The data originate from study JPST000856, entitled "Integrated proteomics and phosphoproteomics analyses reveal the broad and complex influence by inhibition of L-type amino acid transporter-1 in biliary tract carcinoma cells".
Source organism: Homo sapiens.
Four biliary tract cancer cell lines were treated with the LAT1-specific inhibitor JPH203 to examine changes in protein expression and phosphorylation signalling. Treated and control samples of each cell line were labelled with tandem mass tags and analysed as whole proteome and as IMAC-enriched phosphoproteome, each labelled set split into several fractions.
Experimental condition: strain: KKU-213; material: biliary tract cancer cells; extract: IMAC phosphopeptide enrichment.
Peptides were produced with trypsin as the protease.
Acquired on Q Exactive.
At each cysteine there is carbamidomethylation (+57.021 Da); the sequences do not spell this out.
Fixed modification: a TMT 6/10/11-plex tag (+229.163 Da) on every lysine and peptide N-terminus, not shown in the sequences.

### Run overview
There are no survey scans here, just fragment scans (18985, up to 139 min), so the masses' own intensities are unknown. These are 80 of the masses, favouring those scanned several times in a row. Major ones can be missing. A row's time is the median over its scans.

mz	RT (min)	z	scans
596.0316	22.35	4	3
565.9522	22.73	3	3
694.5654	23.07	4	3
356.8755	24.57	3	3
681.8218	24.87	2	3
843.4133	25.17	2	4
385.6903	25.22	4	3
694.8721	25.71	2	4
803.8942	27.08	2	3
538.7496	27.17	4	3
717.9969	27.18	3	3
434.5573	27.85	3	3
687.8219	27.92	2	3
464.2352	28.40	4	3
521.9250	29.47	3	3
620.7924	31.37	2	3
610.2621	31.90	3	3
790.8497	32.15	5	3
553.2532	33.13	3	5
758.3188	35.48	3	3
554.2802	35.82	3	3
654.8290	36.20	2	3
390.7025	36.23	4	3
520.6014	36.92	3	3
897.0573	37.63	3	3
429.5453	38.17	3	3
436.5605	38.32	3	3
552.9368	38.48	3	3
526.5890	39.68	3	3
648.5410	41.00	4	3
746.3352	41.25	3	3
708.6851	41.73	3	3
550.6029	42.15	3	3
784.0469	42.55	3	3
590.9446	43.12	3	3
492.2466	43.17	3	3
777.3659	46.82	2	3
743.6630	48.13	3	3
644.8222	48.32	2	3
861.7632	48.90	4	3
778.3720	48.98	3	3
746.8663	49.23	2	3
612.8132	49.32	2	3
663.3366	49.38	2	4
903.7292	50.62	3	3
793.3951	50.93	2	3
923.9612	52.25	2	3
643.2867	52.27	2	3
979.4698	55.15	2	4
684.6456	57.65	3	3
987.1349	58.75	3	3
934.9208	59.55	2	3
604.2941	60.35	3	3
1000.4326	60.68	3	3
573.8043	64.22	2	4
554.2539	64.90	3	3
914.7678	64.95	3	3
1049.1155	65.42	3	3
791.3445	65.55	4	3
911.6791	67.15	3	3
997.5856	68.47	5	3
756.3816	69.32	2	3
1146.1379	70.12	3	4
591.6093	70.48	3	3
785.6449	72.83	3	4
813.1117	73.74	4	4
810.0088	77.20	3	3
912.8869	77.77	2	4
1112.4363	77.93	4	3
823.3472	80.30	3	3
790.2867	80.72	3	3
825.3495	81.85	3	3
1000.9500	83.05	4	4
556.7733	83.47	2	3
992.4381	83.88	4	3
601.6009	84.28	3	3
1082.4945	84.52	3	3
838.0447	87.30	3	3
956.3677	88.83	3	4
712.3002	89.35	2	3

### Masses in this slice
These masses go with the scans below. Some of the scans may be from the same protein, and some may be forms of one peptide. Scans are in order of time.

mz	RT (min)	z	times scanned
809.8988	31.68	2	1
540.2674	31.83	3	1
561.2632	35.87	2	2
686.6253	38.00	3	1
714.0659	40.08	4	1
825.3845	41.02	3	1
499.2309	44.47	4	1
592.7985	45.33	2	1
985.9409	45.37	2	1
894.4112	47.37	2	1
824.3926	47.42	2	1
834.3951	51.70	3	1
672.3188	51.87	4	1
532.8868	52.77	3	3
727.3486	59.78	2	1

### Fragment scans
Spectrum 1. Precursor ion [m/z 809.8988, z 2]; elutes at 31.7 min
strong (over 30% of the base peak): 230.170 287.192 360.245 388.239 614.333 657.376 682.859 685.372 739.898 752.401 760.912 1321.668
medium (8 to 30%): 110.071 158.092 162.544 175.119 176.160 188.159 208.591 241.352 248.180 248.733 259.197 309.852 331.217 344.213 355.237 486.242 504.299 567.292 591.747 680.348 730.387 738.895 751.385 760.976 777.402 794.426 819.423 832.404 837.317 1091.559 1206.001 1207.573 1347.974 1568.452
Peak labels:
y1 +R 175.119
b1 +G 287.192
b2 +T 388.239
b4 +PE 614.333
b5 +A 685.372
y1-NH3 158.092
y5-H3PO4 486.242
y11-H3PO4++ 567.292
a1 259.197
a2 360.245
a5 657.376
parent-H3PO4++ 760.912
tag ion 230.170
Potential peptides:
#1 GTPEAPPRGS[+79.9663]QGR 99%
Source protein: EH domain-binding protein 1-like protein 1 (EHBP1L1, Q8N3D4)

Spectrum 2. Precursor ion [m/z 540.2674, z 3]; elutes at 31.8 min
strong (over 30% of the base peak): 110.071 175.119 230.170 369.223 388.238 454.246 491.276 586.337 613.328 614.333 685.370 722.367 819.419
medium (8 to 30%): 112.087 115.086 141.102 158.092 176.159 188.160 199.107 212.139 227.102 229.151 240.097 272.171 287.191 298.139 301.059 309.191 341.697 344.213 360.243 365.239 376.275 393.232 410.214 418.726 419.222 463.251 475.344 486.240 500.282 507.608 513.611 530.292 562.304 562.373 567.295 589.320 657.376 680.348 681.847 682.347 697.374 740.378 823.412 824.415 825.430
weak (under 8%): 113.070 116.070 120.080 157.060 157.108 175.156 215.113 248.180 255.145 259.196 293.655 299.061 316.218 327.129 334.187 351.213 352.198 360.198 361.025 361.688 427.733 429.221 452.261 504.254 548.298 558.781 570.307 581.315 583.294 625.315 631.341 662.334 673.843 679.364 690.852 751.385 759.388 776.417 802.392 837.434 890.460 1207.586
The same neutral mass as scan 1, at another charge and at about the same time. Recurring here: scan 1's b1, b2, b4, b5 and y1.
Peak labels:
y1 +R 175.119
y3 +QG 360.198
b1 +G 287.191
b2 +T 388.238
b4 +PE 614.333
b5 +A 685.370
y1-H2O 157.108
y1-NH3 158.092
y2-NH3 215.113
y4-H3PO4 429.221
y5-H3PO4 486.240
y8-H3PO4++ 418.726
y9-H3PO4++ 454.246
y11-H3PO4++ 567.295
b10-H3PO4++ 581.315
a1 259.196
a2 360.243
a4 586.337
a5 657.376
parent-H3PO4+++ 507.608
int(PEA) 298.139
int(PPR) 351.213
R-NH3 immonium 112.087
tag ion 230.170
Potential peptides:
#1 GTPEAPPRGS[+79.9663]QGR 99%
Source protein: EH domain-binding protein 1-like protein 1 (EHBP1L1, Q8N3D4)

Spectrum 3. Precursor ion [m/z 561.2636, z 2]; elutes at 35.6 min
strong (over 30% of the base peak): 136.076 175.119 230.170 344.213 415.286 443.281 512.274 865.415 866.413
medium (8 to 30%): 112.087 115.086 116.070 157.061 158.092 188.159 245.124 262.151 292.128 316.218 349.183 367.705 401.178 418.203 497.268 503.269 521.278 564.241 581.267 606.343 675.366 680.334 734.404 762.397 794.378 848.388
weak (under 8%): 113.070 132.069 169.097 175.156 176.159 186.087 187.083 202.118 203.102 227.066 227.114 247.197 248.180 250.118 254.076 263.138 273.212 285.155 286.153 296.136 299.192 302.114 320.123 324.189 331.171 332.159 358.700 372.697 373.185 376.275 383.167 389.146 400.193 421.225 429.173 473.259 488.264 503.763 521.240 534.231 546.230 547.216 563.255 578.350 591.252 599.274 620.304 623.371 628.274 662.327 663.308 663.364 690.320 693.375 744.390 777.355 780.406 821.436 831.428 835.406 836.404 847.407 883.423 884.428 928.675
Peak labels:
y1 +R 175.119
y2 +S 262.151
y3 +S 349.183
b1 +N 344.213
b2 +V 443.281
b3 +Y 606.343
y1-NH3 158.092
y2-NH3 245.124
y3-H2O 331.171
y3-NH3 332.159
y4-H3PO4 418.203
y5-H3PO4 581.267
y6-H3PO4 680.334
b4-H3PO4 675.366
b5-H3PO4 762.397
a1 316.218
a2 415.286
a3 578.350
parent-H3PO4++ 512.274
int(VY) 263.138
R-NH3 immonium 112.087
Y immonium 136.076
tag ion 230.170
Potential peptides:
#1 NVYS[+79.9663]SSR 80%
#2 NVYSS[+79.9663]SR 15%
Source protein: Serine/arginine-rich splicing factor 10 (SRSF10, O75494)

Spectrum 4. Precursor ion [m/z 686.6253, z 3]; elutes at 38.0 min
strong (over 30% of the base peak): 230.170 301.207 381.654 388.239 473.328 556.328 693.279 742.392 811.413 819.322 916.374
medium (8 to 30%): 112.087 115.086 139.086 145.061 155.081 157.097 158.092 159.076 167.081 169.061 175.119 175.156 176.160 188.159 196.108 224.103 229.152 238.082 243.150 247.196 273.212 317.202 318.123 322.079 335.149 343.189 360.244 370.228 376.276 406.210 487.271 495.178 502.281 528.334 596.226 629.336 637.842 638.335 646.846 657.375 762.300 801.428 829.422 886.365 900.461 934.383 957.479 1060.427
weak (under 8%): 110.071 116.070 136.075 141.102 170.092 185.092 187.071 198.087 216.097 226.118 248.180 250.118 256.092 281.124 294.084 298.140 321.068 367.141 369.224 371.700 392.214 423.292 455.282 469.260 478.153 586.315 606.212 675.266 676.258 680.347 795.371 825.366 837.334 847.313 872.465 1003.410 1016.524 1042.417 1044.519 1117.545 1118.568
Peak labels:
y1 +R 175.119
y2 +C 335.149
y3 +C 495.178
y4 +T 596.226
y5 +P 693.279
b1 +A 301.207
b2 +S 388.239
b4 +PA 556.328
b6 +EG 742.392
b7 +S 829.422
b8 +A 900.461
b9 +G 957.479
b10 +S 1044.519
y1-NH3 158.092
y2-NH3 318.123
y3-NH3 478.153
y5-H2O 675.266
y5-NH3 676.258
y6-H3PO4 762.300
y6-H3PO4++ 381.654
y7-H3PO4 819.322
y8-H3PO4 916.374
y9-H3PO4 1003.410
y10-H3PO4 1060.427
b2-H2O 370.228
b7-H2O 811.413
a1 273.212
a2 360.244
a4 528.334
a7 801.428
a8 872.465
a10 1016.524
int(GS) 145.061
int(PG) 155.081
int(SP-CO) 157.097
int(SA) 159.076
int(SP-H2O) 167.081
int(EG-H2O) 169.061
int(SP) 185.092
int(EG) 187.071
int(GSA-H2O) 198.087
int(GSA) 216.097
int(PAE) 298.140
int(CC) 321.068
int(PGS[+79.9663]) 322.079
R-NH3 immonium 112.087
tag ion 230.170
Potential peptides:
#1 ASPAEGSAGSPGS[+79.9663]PTCCR 90%
#2 ASPAEGSAGS[+79.9663]PGSPTCCR 5%
Source protein: Killer cell lectin-like receptor subfamily G member 2 (KLRG2, A4D1S0)

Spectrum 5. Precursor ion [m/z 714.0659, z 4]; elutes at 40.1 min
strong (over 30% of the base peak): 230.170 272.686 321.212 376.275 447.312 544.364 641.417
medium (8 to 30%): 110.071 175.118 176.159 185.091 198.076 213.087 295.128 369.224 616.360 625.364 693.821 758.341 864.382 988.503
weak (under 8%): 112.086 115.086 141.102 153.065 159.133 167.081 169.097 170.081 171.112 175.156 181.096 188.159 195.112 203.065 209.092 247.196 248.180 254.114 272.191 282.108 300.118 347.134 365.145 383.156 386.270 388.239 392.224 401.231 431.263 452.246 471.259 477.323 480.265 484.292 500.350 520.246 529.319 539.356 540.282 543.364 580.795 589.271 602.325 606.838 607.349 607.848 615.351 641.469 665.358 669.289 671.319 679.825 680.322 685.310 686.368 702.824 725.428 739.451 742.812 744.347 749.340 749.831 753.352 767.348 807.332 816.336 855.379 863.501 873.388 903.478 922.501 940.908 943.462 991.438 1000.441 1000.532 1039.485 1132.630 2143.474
Peak labels:
y1 +K 376.275
y2 +A 447.312
y3 +P 544.364
y3++ 272.686
y4 +P 641.417
y4++ 321.212
b1 +R 386.270
b6 1039.485
b6++ 520.246
b11++ 816.336
b4-H3PO4 739.451
b6-H3PO4++ 471.259
b10-H3PO4++ 702.824
b10-H2O++ 742.812
b11-H3PO4++ 767.348
b11-H2O++ 807.332
b13-H3PO4++ 873.388
int(PA-CO) 141.102
int(PA) 169.097
int(PD-CO) 185.091
int(PP) 195.112
int(SD) 203.065
int(PD) 213.087
int(PDS-H2O) 282.108
int(PDS) 300.118
R-NH3 immonium 112.086
tag ion 230.170
Potential peptides:
#1 RRQS[+79.9663]SDSCSEEPDSTT[+79.9663]PPAK 25%
#2 RRQS[+79.9663]SDSCSEEPDS[+79.9663]TTPPAK 20%
#3 RRQSS[+79.9663]DSCSEEPDSTT[+79.9663]PPAK 20%
#4 RRQSS[+79.9663]DSCSEEPDS[+79.9663]TTPPAK 15%
Source protein: Zinc finger protein 687 (ZNF687, Q8N1G0), if the peptide is right

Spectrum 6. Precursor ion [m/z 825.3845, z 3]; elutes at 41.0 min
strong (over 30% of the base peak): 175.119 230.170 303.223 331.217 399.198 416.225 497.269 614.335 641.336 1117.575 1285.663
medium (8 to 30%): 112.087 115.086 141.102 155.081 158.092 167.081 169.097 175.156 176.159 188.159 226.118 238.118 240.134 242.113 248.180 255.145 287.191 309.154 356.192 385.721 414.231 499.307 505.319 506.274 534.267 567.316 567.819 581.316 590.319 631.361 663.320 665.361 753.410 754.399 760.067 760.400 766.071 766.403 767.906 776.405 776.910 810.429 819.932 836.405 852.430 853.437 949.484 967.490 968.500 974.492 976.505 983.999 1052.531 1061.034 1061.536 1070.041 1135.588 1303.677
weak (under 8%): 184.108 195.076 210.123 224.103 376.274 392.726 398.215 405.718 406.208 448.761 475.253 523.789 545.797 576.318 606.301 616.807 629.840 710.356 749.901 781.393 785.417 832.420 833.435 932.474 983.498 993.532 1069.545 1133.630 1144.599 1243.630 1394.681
Peak labels:
y1 +R 175.119
y4 +PGS 416.225
y6 +PQ 641.336
b1 +T 331.217
b3 +PA 499.307
b4 +D 614.335
b5++ +R 385.721
b6++ +G 414.231
y1-NH3 158.092
y4-H2O 398.215
y4-NH3 399.198
y7-H3PO4 710.356
y8-H3PO4 781.393
y9-H3PO4 852.430
y10-H3PO4 949.484
y12-H3PO4 1117.575
y14-H3PO4 1285.663
b5-NH3 753.410
b6-NH3 810.429
b6-NH3++ 405.718
b8-H3PO4 993.532
b8-H3PO4++ 497.269
b9-H3PO4++ 545.797
b10-H3PO4++ 581.316
b11-H3PO4++ 629.840
b12-H3PO4++ 665.361
a1 303.223
int(PA-CO) 141.102
int(GP) 155.081
int(PA) 169.097
int(PGS-H2O) 224.103
int(PQ) 226.118
int(APA) 240.134
int(PGS) 242.113
R-NH3 immonium 112.087
tag ion 230.170
y9-H3PO4 isotope 853.437
Potential peptides:
#1 TPADRGPS[+79.9663]PAPAPAAS[+79.9663]PQPGSR 99%
Source protein: Zinc finger protein ZFPM1 (ZFPM1, Q8IX07)

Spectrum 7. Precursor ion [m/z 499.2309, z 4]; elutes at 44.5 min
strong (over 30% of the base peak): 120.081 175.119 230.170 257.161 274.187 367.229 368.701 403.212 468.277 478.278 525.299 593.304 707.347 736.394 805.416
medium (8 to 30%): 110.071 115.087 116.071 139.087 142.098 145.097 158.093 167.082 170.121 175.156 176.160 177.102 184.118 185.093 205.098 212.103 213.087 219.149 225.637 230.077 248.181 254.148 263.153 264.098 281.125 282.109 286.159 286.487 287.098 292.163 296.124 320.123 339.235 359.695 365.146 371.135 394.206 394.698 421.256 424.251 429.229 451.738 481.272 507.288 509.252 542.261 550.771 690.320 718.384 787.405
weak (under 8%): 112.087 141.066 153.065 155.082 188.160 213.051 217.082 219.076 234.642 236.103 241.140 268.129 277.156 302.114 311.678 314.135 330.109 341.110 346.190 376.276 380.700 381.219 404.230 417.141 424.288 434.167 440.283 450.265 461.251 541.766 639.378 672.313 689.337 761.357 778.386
Peak labels:
y1 +R 175.119
y2 +V 274.187
y3 +F 421.256
y4 +G 478.278
y5 +D 593.304
y6 +N 707.347
y7 +A 778.386
b1 +H 367.229
b1++ 184.118
b2 +T 468.277
b2++ 234.642
b3 +G 525.299
b3++ 263.153
b4++ +P 311.678
b5 +N 736.394
b5++ 368.701
y1-NH3 158.093
y2-NH3 257.161
y3-NH3 404.230
y4-NH3 461.251
y6-H2O 689.337
y6-NH3 690.320
y7-NH3 761.357
b2-H2O 450.265
b2-H2O++ 225.637
b3-H2O 507.288
b3-H2O++ 254.148
b5-H2O 718.384
b5-H2O++ 359.695
b6-H3PO4 805.416
b6-H3PO4++ 403.212
b7-H3PO4++ 451.738
b8-H3PO4++ 509.252
a1 339.235
a2 440.283
int(GP) 155.082
int(GF-CO) 177.102
int(PD-CO) 185.093
int(GF) 205.098
int(PN) 212.103
int(PD) 213.087
int(DT) 217.082
int(ND) 230.077
int(NDG) 287.098
int(PDT-H2O) 296.124
int(PDT) 314.135
int(DGF) 320.123
int(NDGF) 434.167
H immonium 110.071
R-NH3 immonium 112.087
F immonium 120.081
tag ion 230.170
Potential peptides:
#1 HTGPNS[+79.9663]PDTANDGFVR 99%
Source protein: Heterogeneous nuclear ribonucleoprotein H (HNRNPH1, P31943) (or a close relative)

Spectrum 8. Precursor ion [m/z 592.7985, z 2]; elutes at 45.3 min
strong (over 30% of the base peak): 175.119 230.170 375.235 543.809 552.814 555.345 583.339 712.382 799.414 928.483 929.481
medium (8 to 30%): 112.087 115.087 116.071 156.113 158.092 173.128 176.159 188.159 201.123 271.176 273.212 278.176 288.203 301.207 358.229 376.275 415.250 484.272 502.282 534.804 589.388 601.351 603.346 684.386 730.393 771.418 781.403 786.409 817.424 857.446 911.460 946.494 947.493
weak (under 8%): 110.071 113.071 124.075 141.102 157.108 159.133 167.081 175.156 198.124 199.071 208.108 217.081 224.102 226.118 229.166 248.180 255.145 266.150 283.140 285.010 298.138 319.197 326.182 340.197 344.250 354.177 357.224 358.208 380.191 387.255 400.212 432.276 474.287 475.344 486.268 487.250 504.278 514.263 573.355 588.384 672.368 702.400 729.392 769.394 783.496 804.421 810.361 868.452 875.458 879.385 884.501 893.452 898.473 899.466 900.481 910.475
Peak labels:
y1 +R 175.119
y2 +L 288.203
y3 +S 375.235
y4 +E 504.278
y5 +V 603.346
b1 +A 301.207
b2 +G 358.229
b3 +G 415.250
b6 +S[+79.9663]VE 810.361
y1-H2O 157.108
y1-NH3 158.092
y2-NH3 271.176
y3-H2O 357.224
y3-NH3 358.208
y4-H2O 486.268
y4-NH3 487.250
y6-H3PO4 672.368
y7-H3PO4 729.392
y8-H3PO4 786.409
b4-H3PO4 484.272
b5-H3PO4 583.339
b6-H3PO4 712.382
b7-H3PO4 799.414
b7-H2O 879.385
a1 273.212
a3 387.255
parent-H3PO4++ 543.809
R-NH3 immonium 112.087
tag ion 230.170
Potential peptides:
#1 AGGS[+79.9663]VESLR 99%
Source protein: SAM and SH3 domain-containing protein 1 (SASH1, O94885)

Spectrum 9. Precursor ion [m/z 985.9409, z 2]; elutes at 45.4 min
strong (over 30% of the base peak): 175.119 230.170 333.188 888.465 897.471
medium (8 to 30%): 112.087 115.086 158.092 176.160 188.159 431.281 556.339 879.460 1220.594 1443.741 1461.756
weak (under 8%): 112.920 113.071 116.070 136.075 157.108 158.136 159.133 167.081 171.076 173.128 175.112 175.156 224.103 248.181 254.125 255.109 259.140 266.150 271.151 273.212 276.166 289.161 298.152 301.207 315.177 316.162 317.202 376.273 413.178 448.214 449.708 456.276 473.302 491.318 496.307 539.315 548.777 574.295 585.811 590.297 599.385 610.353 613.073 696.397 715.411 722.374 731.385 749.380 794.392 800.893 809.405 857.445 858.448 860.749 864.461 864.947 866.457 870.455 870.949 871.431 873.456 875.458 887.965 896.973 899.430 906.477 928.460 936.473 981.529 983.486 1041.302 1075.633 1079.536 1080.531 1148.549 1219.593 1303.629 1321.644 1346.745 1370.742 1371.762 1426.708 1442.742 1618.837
Peak labels:
y1 +R 175.119
y2 +T 276.166
y3 +G 333.188
y4 +D 448.214
y7 +TSL 749.380
y11 1079.536
b1 +S 317.202
b2 +R 473.302
y1-H2O 157.108
y1-NH3 158.092
y2-NH3 259.140
y3-H2O 315.177
y3-NH3 316.162
y12-H3PO4 1148.549
y13-H3PO4 1219.593
b2-NH3 456.276
b3-H3PO4 556.339
R-NH3 immonium 112.087
tag ion 230.170
Potential peptides:
#1 SRT[+79.9663]AS[+79.9663]GSSVTSLDGTR 65%
#2 SRT[+79.9663]ASGSS[+79.9663]VTSLDGTR 20%
#3 SRT[+79.9663]ASGS[+79.9663]SVTSLDGTR 5%
Source protein: Protein NDRG1 (NDRG1, Q92597)

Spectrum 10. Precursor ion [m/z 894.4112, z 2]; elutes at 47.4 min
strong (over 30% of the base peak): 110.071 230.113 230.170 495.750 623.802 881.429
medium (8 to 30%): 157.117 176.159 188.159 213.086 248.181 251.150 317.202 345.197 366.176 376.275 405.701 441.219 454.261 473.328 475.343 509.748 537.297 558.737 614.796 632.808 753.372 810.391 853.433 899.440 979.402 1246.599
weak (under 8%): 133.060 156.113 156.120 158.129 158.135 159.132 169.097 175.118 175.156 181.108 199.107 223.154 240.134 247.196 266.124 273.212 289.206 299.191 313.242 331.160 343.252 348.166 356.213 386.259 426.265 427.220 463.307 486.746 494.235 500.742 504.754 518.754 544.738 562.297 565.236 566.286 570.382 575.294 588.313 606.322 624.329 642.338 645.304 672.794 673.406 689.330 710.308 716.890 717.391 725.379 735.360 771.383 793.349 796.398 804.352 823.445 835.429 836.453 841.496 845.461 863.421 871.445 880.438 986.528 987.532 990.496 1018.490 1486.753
Peak labels:
y1 +N 133.060
y2 +P 230.113
y3 +T 331.160
b1 +S 317.202
b2 +H 454.261
b7 979.402
b8++ +H 558.737
b10++ +LD 672.794
y2-NH3 213.086
y4-NH3 427.220
y8-NH3 863.421
b3-H3PO4 537.297
b4-H3PO4 624.329
b5-H3PO4 753.372
b6-H3PO4 810.391
b7-H3PO4 881.429
b7-H3PO4++ 441.219
b8-H3PO4 1018.490
b8-H3PO4++ 509.748
b9-H3PO4++ 566.286
b10-H3PO4 1246.599
b10-H3PO4++ 623.802
a1 289.206
a2 426.265
int(TP) 199.107
int(HL-CO) 223.154
int(HL) 251.150
int(GAH) 266.124
int(HLD) 366.176
H immonium 110.071
tag ion 230.170
Potential peptides:
#1 SHT[+79.9663]SEGAHLDITPN 75%
#2 SHTS[+79.9663]EGAHLDITPN 25%
Source protein: Protein NDRG1 (NDRG1, Q92597)

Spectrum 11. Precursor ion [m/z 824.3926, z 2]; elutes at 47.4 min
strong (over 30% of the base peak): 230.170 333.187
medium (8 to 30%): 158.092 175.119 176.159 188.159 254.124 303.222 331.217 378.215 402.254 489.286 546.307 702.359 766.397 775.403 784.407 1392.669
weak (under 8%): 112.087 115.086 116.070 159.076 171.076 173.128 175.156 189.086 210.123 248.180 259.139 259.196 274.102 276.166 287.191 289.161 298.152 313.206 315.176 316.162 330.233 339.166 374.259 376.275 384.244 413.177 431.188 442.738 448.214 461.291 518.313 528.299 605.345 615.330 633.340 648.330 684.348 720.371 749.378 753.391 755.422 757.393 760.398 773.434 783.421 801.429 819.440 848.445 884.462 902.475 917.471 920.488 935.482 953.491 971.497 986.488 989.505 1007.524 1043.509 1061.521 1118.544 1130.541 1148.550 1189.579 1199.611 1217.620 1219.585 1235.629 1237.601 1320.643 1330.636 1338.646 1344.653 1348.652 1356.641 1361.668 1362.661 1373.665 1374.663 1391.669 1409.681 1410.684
Peak labels:
y1 +R 175.119
y2 +T 276.166
y3 +G 333.187
y4 +D 448.214
y6 +SL 648.330
y7 +T 749.378
y8 +V 848.445
b1 +T 331.217
b2 +A 402.254
b3 +S 489.286
b4 +G 546.307
b5 +S 633.340
y1-NH3 158.092
y2-NH3 259.139
y3-H2O 315.176
y3-NH3 316.162
y4-NH3 431.188
y9-H3PO4 917.471
y11-H3PO4 1061.521
y12-H3PO4 1148.550
y13-H3PO4 1219.585
b2-H2O 384.244
b4-H2O 528.299
b5-H2O 615.330
b6-H3PO4 702.359
b7-H3PO4 801.429
b8-H3PO4 902.475
b9-H3PO4 989.505
b11-H3PO4 1217.620
a1 303.222
a2 374.259
a3 461.291
a4 518.313
a5 605.345
parent-H3PO4++ 775.403
int(AS) 159.076
int(TS-H2O) 171.076
int(TS) 189.086
int(DGT) 274.102
R-NH3 immonium 112.087
tag ion 230.170
Potential peptides:
#1 TASGSS[+79.9663]VTSLDGTR 80%
#2 TASGSSVT[+79.9663]SLDGTR 10%
#3 TASGS[+79.9663]SVTSLDGTR 5%
Source protein: Protein NDRG1 (NDRG1, Q92597)

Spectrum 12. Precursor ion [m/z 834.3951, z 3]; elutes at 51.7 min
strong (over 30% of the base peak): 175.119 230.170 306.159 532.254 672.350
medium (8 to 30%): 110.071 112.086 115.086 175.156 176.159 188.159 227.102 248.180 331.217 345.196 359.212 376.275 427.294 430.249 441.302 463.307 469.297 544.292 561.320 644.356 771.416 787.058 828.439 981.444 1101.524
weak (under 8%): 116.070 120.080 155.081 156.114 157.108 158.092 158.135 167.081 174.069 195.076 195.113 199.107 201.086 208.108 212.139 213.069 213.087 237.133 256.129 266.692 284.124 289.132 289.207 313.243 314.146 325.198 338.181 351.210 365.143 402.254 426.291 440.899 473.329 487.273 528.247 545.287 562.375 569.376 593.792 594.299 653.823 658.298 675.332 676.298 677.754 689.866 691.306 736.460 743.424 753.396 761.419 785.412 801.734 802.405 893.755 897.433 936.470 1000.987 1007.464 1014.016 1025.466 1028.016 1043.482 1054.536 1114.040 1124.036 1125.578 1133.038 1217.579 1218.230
Peak labels:
y1 +R 175.119
y2 +M 306.159
y4 +PE 532.254
b1 +E 359.212
b2 +A 430.249
b3 +G 487.273
b4 +G 544.292
b5 +Q 672.350
b6 +V 771.416
b7 +G 828.439
b9 +PE 1054.536
b10 +A 1125.578
b12++ +PR 689.866
y1-H2O 157.108
y1-NH3 158.092
y2-NH3 289.132
y9-H3PO4 1025.466
y12-H3PO4++ 675.332
b17-H3PO4++ 936.470
a1 331.217
a2 402.254
a5 644.356
a6 743.424
parent-H3PO4+++ 801.734
int(GPE) 284.124
int(AGGQ) 314.146
int(APR) 325.198
int(PRP) 351.210
R-NH3 immonium 112.086
tag ion 230.170
Potential peptides:
#1 EAGGQVGPEAPRPPETS[+79.9663]PEMR 90%
#2 EAGGQVGPEAPRPPET[+79.9663]SPEMR 5%
Source protein: EH domain-binding protein 1-like protein 1 (EHBP1L1, Q8N3D4)

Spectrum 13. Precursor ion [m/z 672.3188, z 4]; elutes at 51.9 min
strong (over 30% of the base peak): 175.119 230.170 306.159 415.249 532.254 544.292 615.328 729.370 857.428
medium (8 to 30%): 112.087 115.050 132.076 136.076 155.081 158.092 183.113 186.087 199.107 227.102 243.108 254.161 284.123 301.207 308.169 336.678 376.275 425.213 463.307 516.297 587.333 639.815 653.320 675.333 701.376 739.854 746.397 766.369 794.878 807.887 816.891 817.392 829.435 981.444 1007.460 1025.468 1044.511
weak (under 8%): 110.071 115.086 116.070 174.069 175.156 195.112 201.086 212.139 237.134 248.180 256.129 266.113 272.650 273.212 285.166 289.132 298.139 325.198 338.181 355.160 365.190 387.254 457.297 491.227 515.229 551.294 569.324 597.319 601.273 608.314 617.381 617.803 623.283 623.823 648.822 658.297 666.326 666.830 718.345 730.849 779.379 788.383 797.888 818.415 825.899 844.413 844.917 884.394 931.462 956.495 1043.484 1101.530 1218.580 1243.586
Relative to scan 12, the neutral mass is about 185.08 Da heavier. Recurring here: scan 12's y1, y2 and y4. Moved by the same mass: that scan's b1 to 544.292 (b3 here), b2 to 615.328 (b4 here), b4 to 729.370 (b6 here), b5 to 857.428 (b7 here), b6 to 956.495 (b8 here).
Peak labels:
y1 +R 175.119
y2 +M 306.159
y4 +PE 532.254
b1 +A 301.207
b2 +N 415.249
b3 +E 544.292
b4 +A 615.328
b6 +GG 729.370
b7 +Q 857.428
b8 +V 956.495
y1-NH3 158.092
y2-NH3 289.132
y4-NH3 515.229
y5-H3PO4 601.273
y9-H3PO4 1025.468
y11-H3PO4++ 639.815
y12-H3PO4++ 675.333
y13-H3PO4++ 739.854
y14-H3PO4++ 788.383
y15-H3PO4++ 816.891
b4-H2O 597.319
a1 273.212
a2 387.254
a3 516.297
a4 587.333
a6 701.376
a7 829.435
int(GG) 115.050
int(GP) 155.081
int(GQ) 186.087
int(PP) 195.112
int(PE-CO) 199.107
int(EA) 201.086
int(PE) 227.102
int(GGQ) 243.108
int(PR) 254.161
int(GPE-H2O) 266.113
int(GPE) 284.123
int(PEA) 298.139
int(APR) 325.198
int(GPEA) 355.160
int(PEAPR) 551.294
R-NH3 immonium 112.087
tag ion 230.170
y15-H3PO4++ isotope 817.392
Potential peptides:
#1 ANEAGGQVGPEAPRPPETS[+79.9663]PEMR 85%
#2 ANEAGGQVGPEAPRPPET[+79.9663]SPEMR 10%
Source protein: EH domain-binding protein 1-like protein 1 (EHBP1L1, Q8N3D4)

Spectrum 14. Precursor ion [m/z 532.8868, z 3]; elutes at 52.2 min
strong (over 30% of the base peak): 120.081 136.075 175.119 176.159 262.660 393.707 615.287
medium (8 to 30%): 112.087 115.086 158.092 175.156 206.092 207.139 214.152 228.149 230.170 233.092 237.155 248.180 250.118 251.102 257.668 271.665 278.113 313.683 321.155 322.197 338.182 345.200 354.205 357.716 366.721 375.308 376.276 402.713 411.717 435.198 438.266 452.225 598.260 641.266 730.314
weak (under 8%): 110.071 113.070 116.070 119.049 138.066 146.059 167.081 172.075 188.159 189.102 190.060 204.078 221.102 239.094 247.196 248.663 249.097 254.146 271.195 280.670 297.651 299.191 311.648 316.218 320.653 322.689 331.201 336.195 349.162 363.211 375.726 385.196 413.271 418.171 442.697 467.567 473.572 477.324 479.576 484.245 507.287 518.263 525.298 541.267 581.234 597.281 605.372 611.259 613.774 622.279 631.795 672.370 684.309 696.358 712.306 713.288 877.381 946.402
Peak labels:
y1 +R 175.119
y2 +Y 338.182
y3 +N 452.225
y4 +Y 615.287
y5 +D 730.314
y6 +F 877.381
y1-NH3 158.092
y2-NH3 321.155
y3-NH3 435.198
y4-H2O 597.281
y4-NH3 598.260
y5-H2O 712.306
y5-NH3 713.288
y7-H3PO4 946.402
b2-H3PO4++ 228.149
b3-H3PO4++ 311.648
b5-H3PO4++ 442.697
R-NH3 immonium 112.087
F immonium 120.081
Y immonium 136.075
tag ion 230.170
Potential peptides:
#1 S[+79.9663]RS[+79.9663]FDYNYR 99%
Source protein: Serine/arginine-rich splicing factor 10 (SRSF10, O75494)

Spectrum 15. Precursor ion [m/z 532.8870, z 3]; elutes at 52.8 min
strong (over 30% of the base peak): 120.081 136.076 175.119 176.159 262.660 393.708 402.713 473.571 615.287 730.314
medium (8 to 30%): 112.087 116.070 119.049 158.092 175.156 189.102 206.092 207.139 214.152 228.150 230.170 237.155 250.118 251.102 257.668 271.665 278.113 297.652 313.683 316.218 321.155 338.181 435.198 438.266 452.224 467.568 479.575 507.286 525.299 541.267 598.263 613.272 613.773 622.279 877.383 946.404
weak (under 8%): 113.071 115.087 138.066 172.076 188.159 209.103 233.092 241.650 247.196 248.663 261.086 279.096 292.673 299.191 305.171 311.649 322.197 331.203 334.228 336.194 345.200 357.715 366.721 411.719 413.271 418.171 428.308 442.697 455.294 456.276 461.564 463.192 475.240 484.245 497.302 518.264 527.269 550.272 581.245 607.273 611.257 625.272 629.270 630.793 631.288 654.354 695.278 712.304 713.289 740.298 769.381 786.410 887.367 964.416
Same precursor as scan 14. Shared peaks include scan 14's y1, y2, y3, y4, y5 and y6.
Peak labels:
y1 +R 175.119
y2 +Y 338.181
y3 +N 452.224
y4 +Y 615.287
y5 +D 730.314
y6 +F 877.383
y1-NH3 158.092
y2-NH3 321.155
y3-NH3 435.198
y4-NH3 598.263
y5-H2O 712.304
y5-NH3 713.289
y7-H3PO4 946.404
b2-H3PO4 455.294
b2-H3PO4++ 228.150
b3-H3PO4++ 311.649
b5-H3PO4++ 442.697
b7-H3PO4++ 581.245
R-NH3 immonium 112.087
F immonium 120.081
Y immonium 136.076
tag ion 230.170
Potential peptides:
#1 S[+79.9663]RS[+79.9663]FDYNYR 99%
Source protein: Serine/arginine-rich splicing factor 10 (SRSF10, O75494)

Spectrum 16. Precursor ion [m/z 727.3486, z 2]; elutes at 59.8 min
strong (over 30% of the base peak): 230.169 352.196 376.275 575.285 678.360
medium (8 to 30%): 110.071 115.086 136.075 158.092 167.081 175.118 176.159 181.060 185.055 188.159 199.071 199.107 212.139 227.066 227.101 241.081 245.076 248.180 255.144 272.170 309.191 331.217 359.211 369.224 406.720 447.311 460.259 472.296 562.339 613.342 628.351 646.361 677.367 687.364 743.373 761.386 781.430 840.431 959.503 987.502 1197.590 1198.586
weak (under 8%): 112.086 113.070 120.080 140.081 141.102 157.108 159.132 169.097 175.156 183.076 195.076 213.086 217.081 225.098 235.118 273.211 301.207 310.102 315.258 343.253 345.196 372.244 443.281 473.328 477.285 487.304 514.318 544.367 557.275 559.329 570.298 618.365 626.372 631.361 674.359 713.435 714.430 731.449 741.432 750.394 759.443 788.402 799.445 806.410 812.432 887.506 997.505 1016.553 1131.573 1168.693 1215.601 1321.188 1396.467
Peak labels:
y1 +R 175.118
y2 +P 272.170
y3 +P 369.224
y5 +PF 613.342
b1 +E 359.211
b2 +T 460.259
b3 +D 575.285
b4 +V 674.359
y1-H2O 157.108
y1-NH3 158.092
y2-NH3 255.144
y3-NH3 352.196
y7-H3PO4 781.430
y9-H3PO4 997.505
b3-H2O 557.275
b5-H3PO4 743.373
b6-H3PO4 840.431
b7-H3PO4 987.502
a1 331.217
a4 646.361
parent-H3PO4++ 678.360
R-NH3 immonium 112.086
F immonium 120.080
tag ion 230.169
Potential peptides:
#1 ETDVS[+79.9663]PFPPR 99%
Source protein: Protein ECT2 (ECT2, Q9H8V3)

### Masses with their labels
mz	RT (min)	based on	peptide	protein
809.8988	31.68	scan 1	GTPEAPPRGS[+79.9663]QGR	EHBP1L1
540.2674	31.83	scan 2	GTPEAPPRGS[+79.9663]QGR	EHBP1L1
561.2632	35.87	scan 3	NVYS[+79.9663]SSR (site uncertain)	SRSF10
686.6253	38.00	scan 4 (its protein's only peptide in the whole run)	ASPAEGSAGSPGS[+79.9663]PTCCR (site uncertain)	KLRG2 (rests on one peptide)
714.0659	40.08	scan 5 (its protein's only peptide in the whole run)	RRQS[+79.9663]SDSCSEEPDSTT[+79.9663]PPAK (only a guess)	ZNF687, if the peptide is right (rests on one peptide)
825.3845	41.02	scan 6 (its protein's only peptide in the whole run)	TPADRGPS[+79.9663]PAPAPAAS[+79.9663]PQPGSR	ZFPM1 (rests on one peptide)
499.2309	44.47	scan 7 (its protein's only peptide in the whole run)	HTGPNS[+79.9663]PDTANDGFVR	HNRNPH1 (or a close relative) (rests on one peptide)
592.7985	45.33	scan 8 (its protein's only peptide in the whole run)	AGGS[+79.9663]VESLR	SASH1 (rests on one peptide)
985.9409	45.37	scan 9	SRT[+79.9663]AS[+79.9663]GSSVTSLDGTR (site uncertain)	NDRG1
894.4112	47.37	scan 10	SHT[+79.9663]SEGAHLDITPN (site uncertain)	NDRG1
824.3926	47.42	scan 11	TASGSS[+79.9663]VTSLDGTR (site uncertain)	NDRG1
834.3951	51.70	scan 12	EAGGQVGPEAPRPPETS[+79.9663]PEMR (site uncertain)	EHBP1L1
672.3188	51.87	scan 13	ANEAGGQVGPEAPRPPETS[+79.9663]PEMR (site uncertain)	EHBP1L1
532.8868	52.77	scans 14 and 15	S[+79.9663]RS[+79.9663]FDYNYR	SRSF10
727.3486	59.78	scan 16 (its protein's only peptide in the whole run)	ETDVS[+79.9663]PFPPR	ECT2 (rests on one peptide)

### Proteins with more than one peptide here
- Scans 1, 2, 12 and 13: 3 peptides of EH domain-binding protein 1-like protein 1 (EHBP1L1, Q8N3D4). These scans cover residues 267-289 and 453-465 of its 1523 residues.
- Scans 3, 14 and 15: 2 peptides of Serine/arginine-rich splicing factor 10 (SRSF10, O75494). These scans cover residues 103-109 and 131-139 of its 262 residues.
- Scans 9, 10 and 11: 3 peptides of Protein NDRG1 (NDRG1, Q92597). These scans cover residues 326-341 and 364-377 of its 394 residues.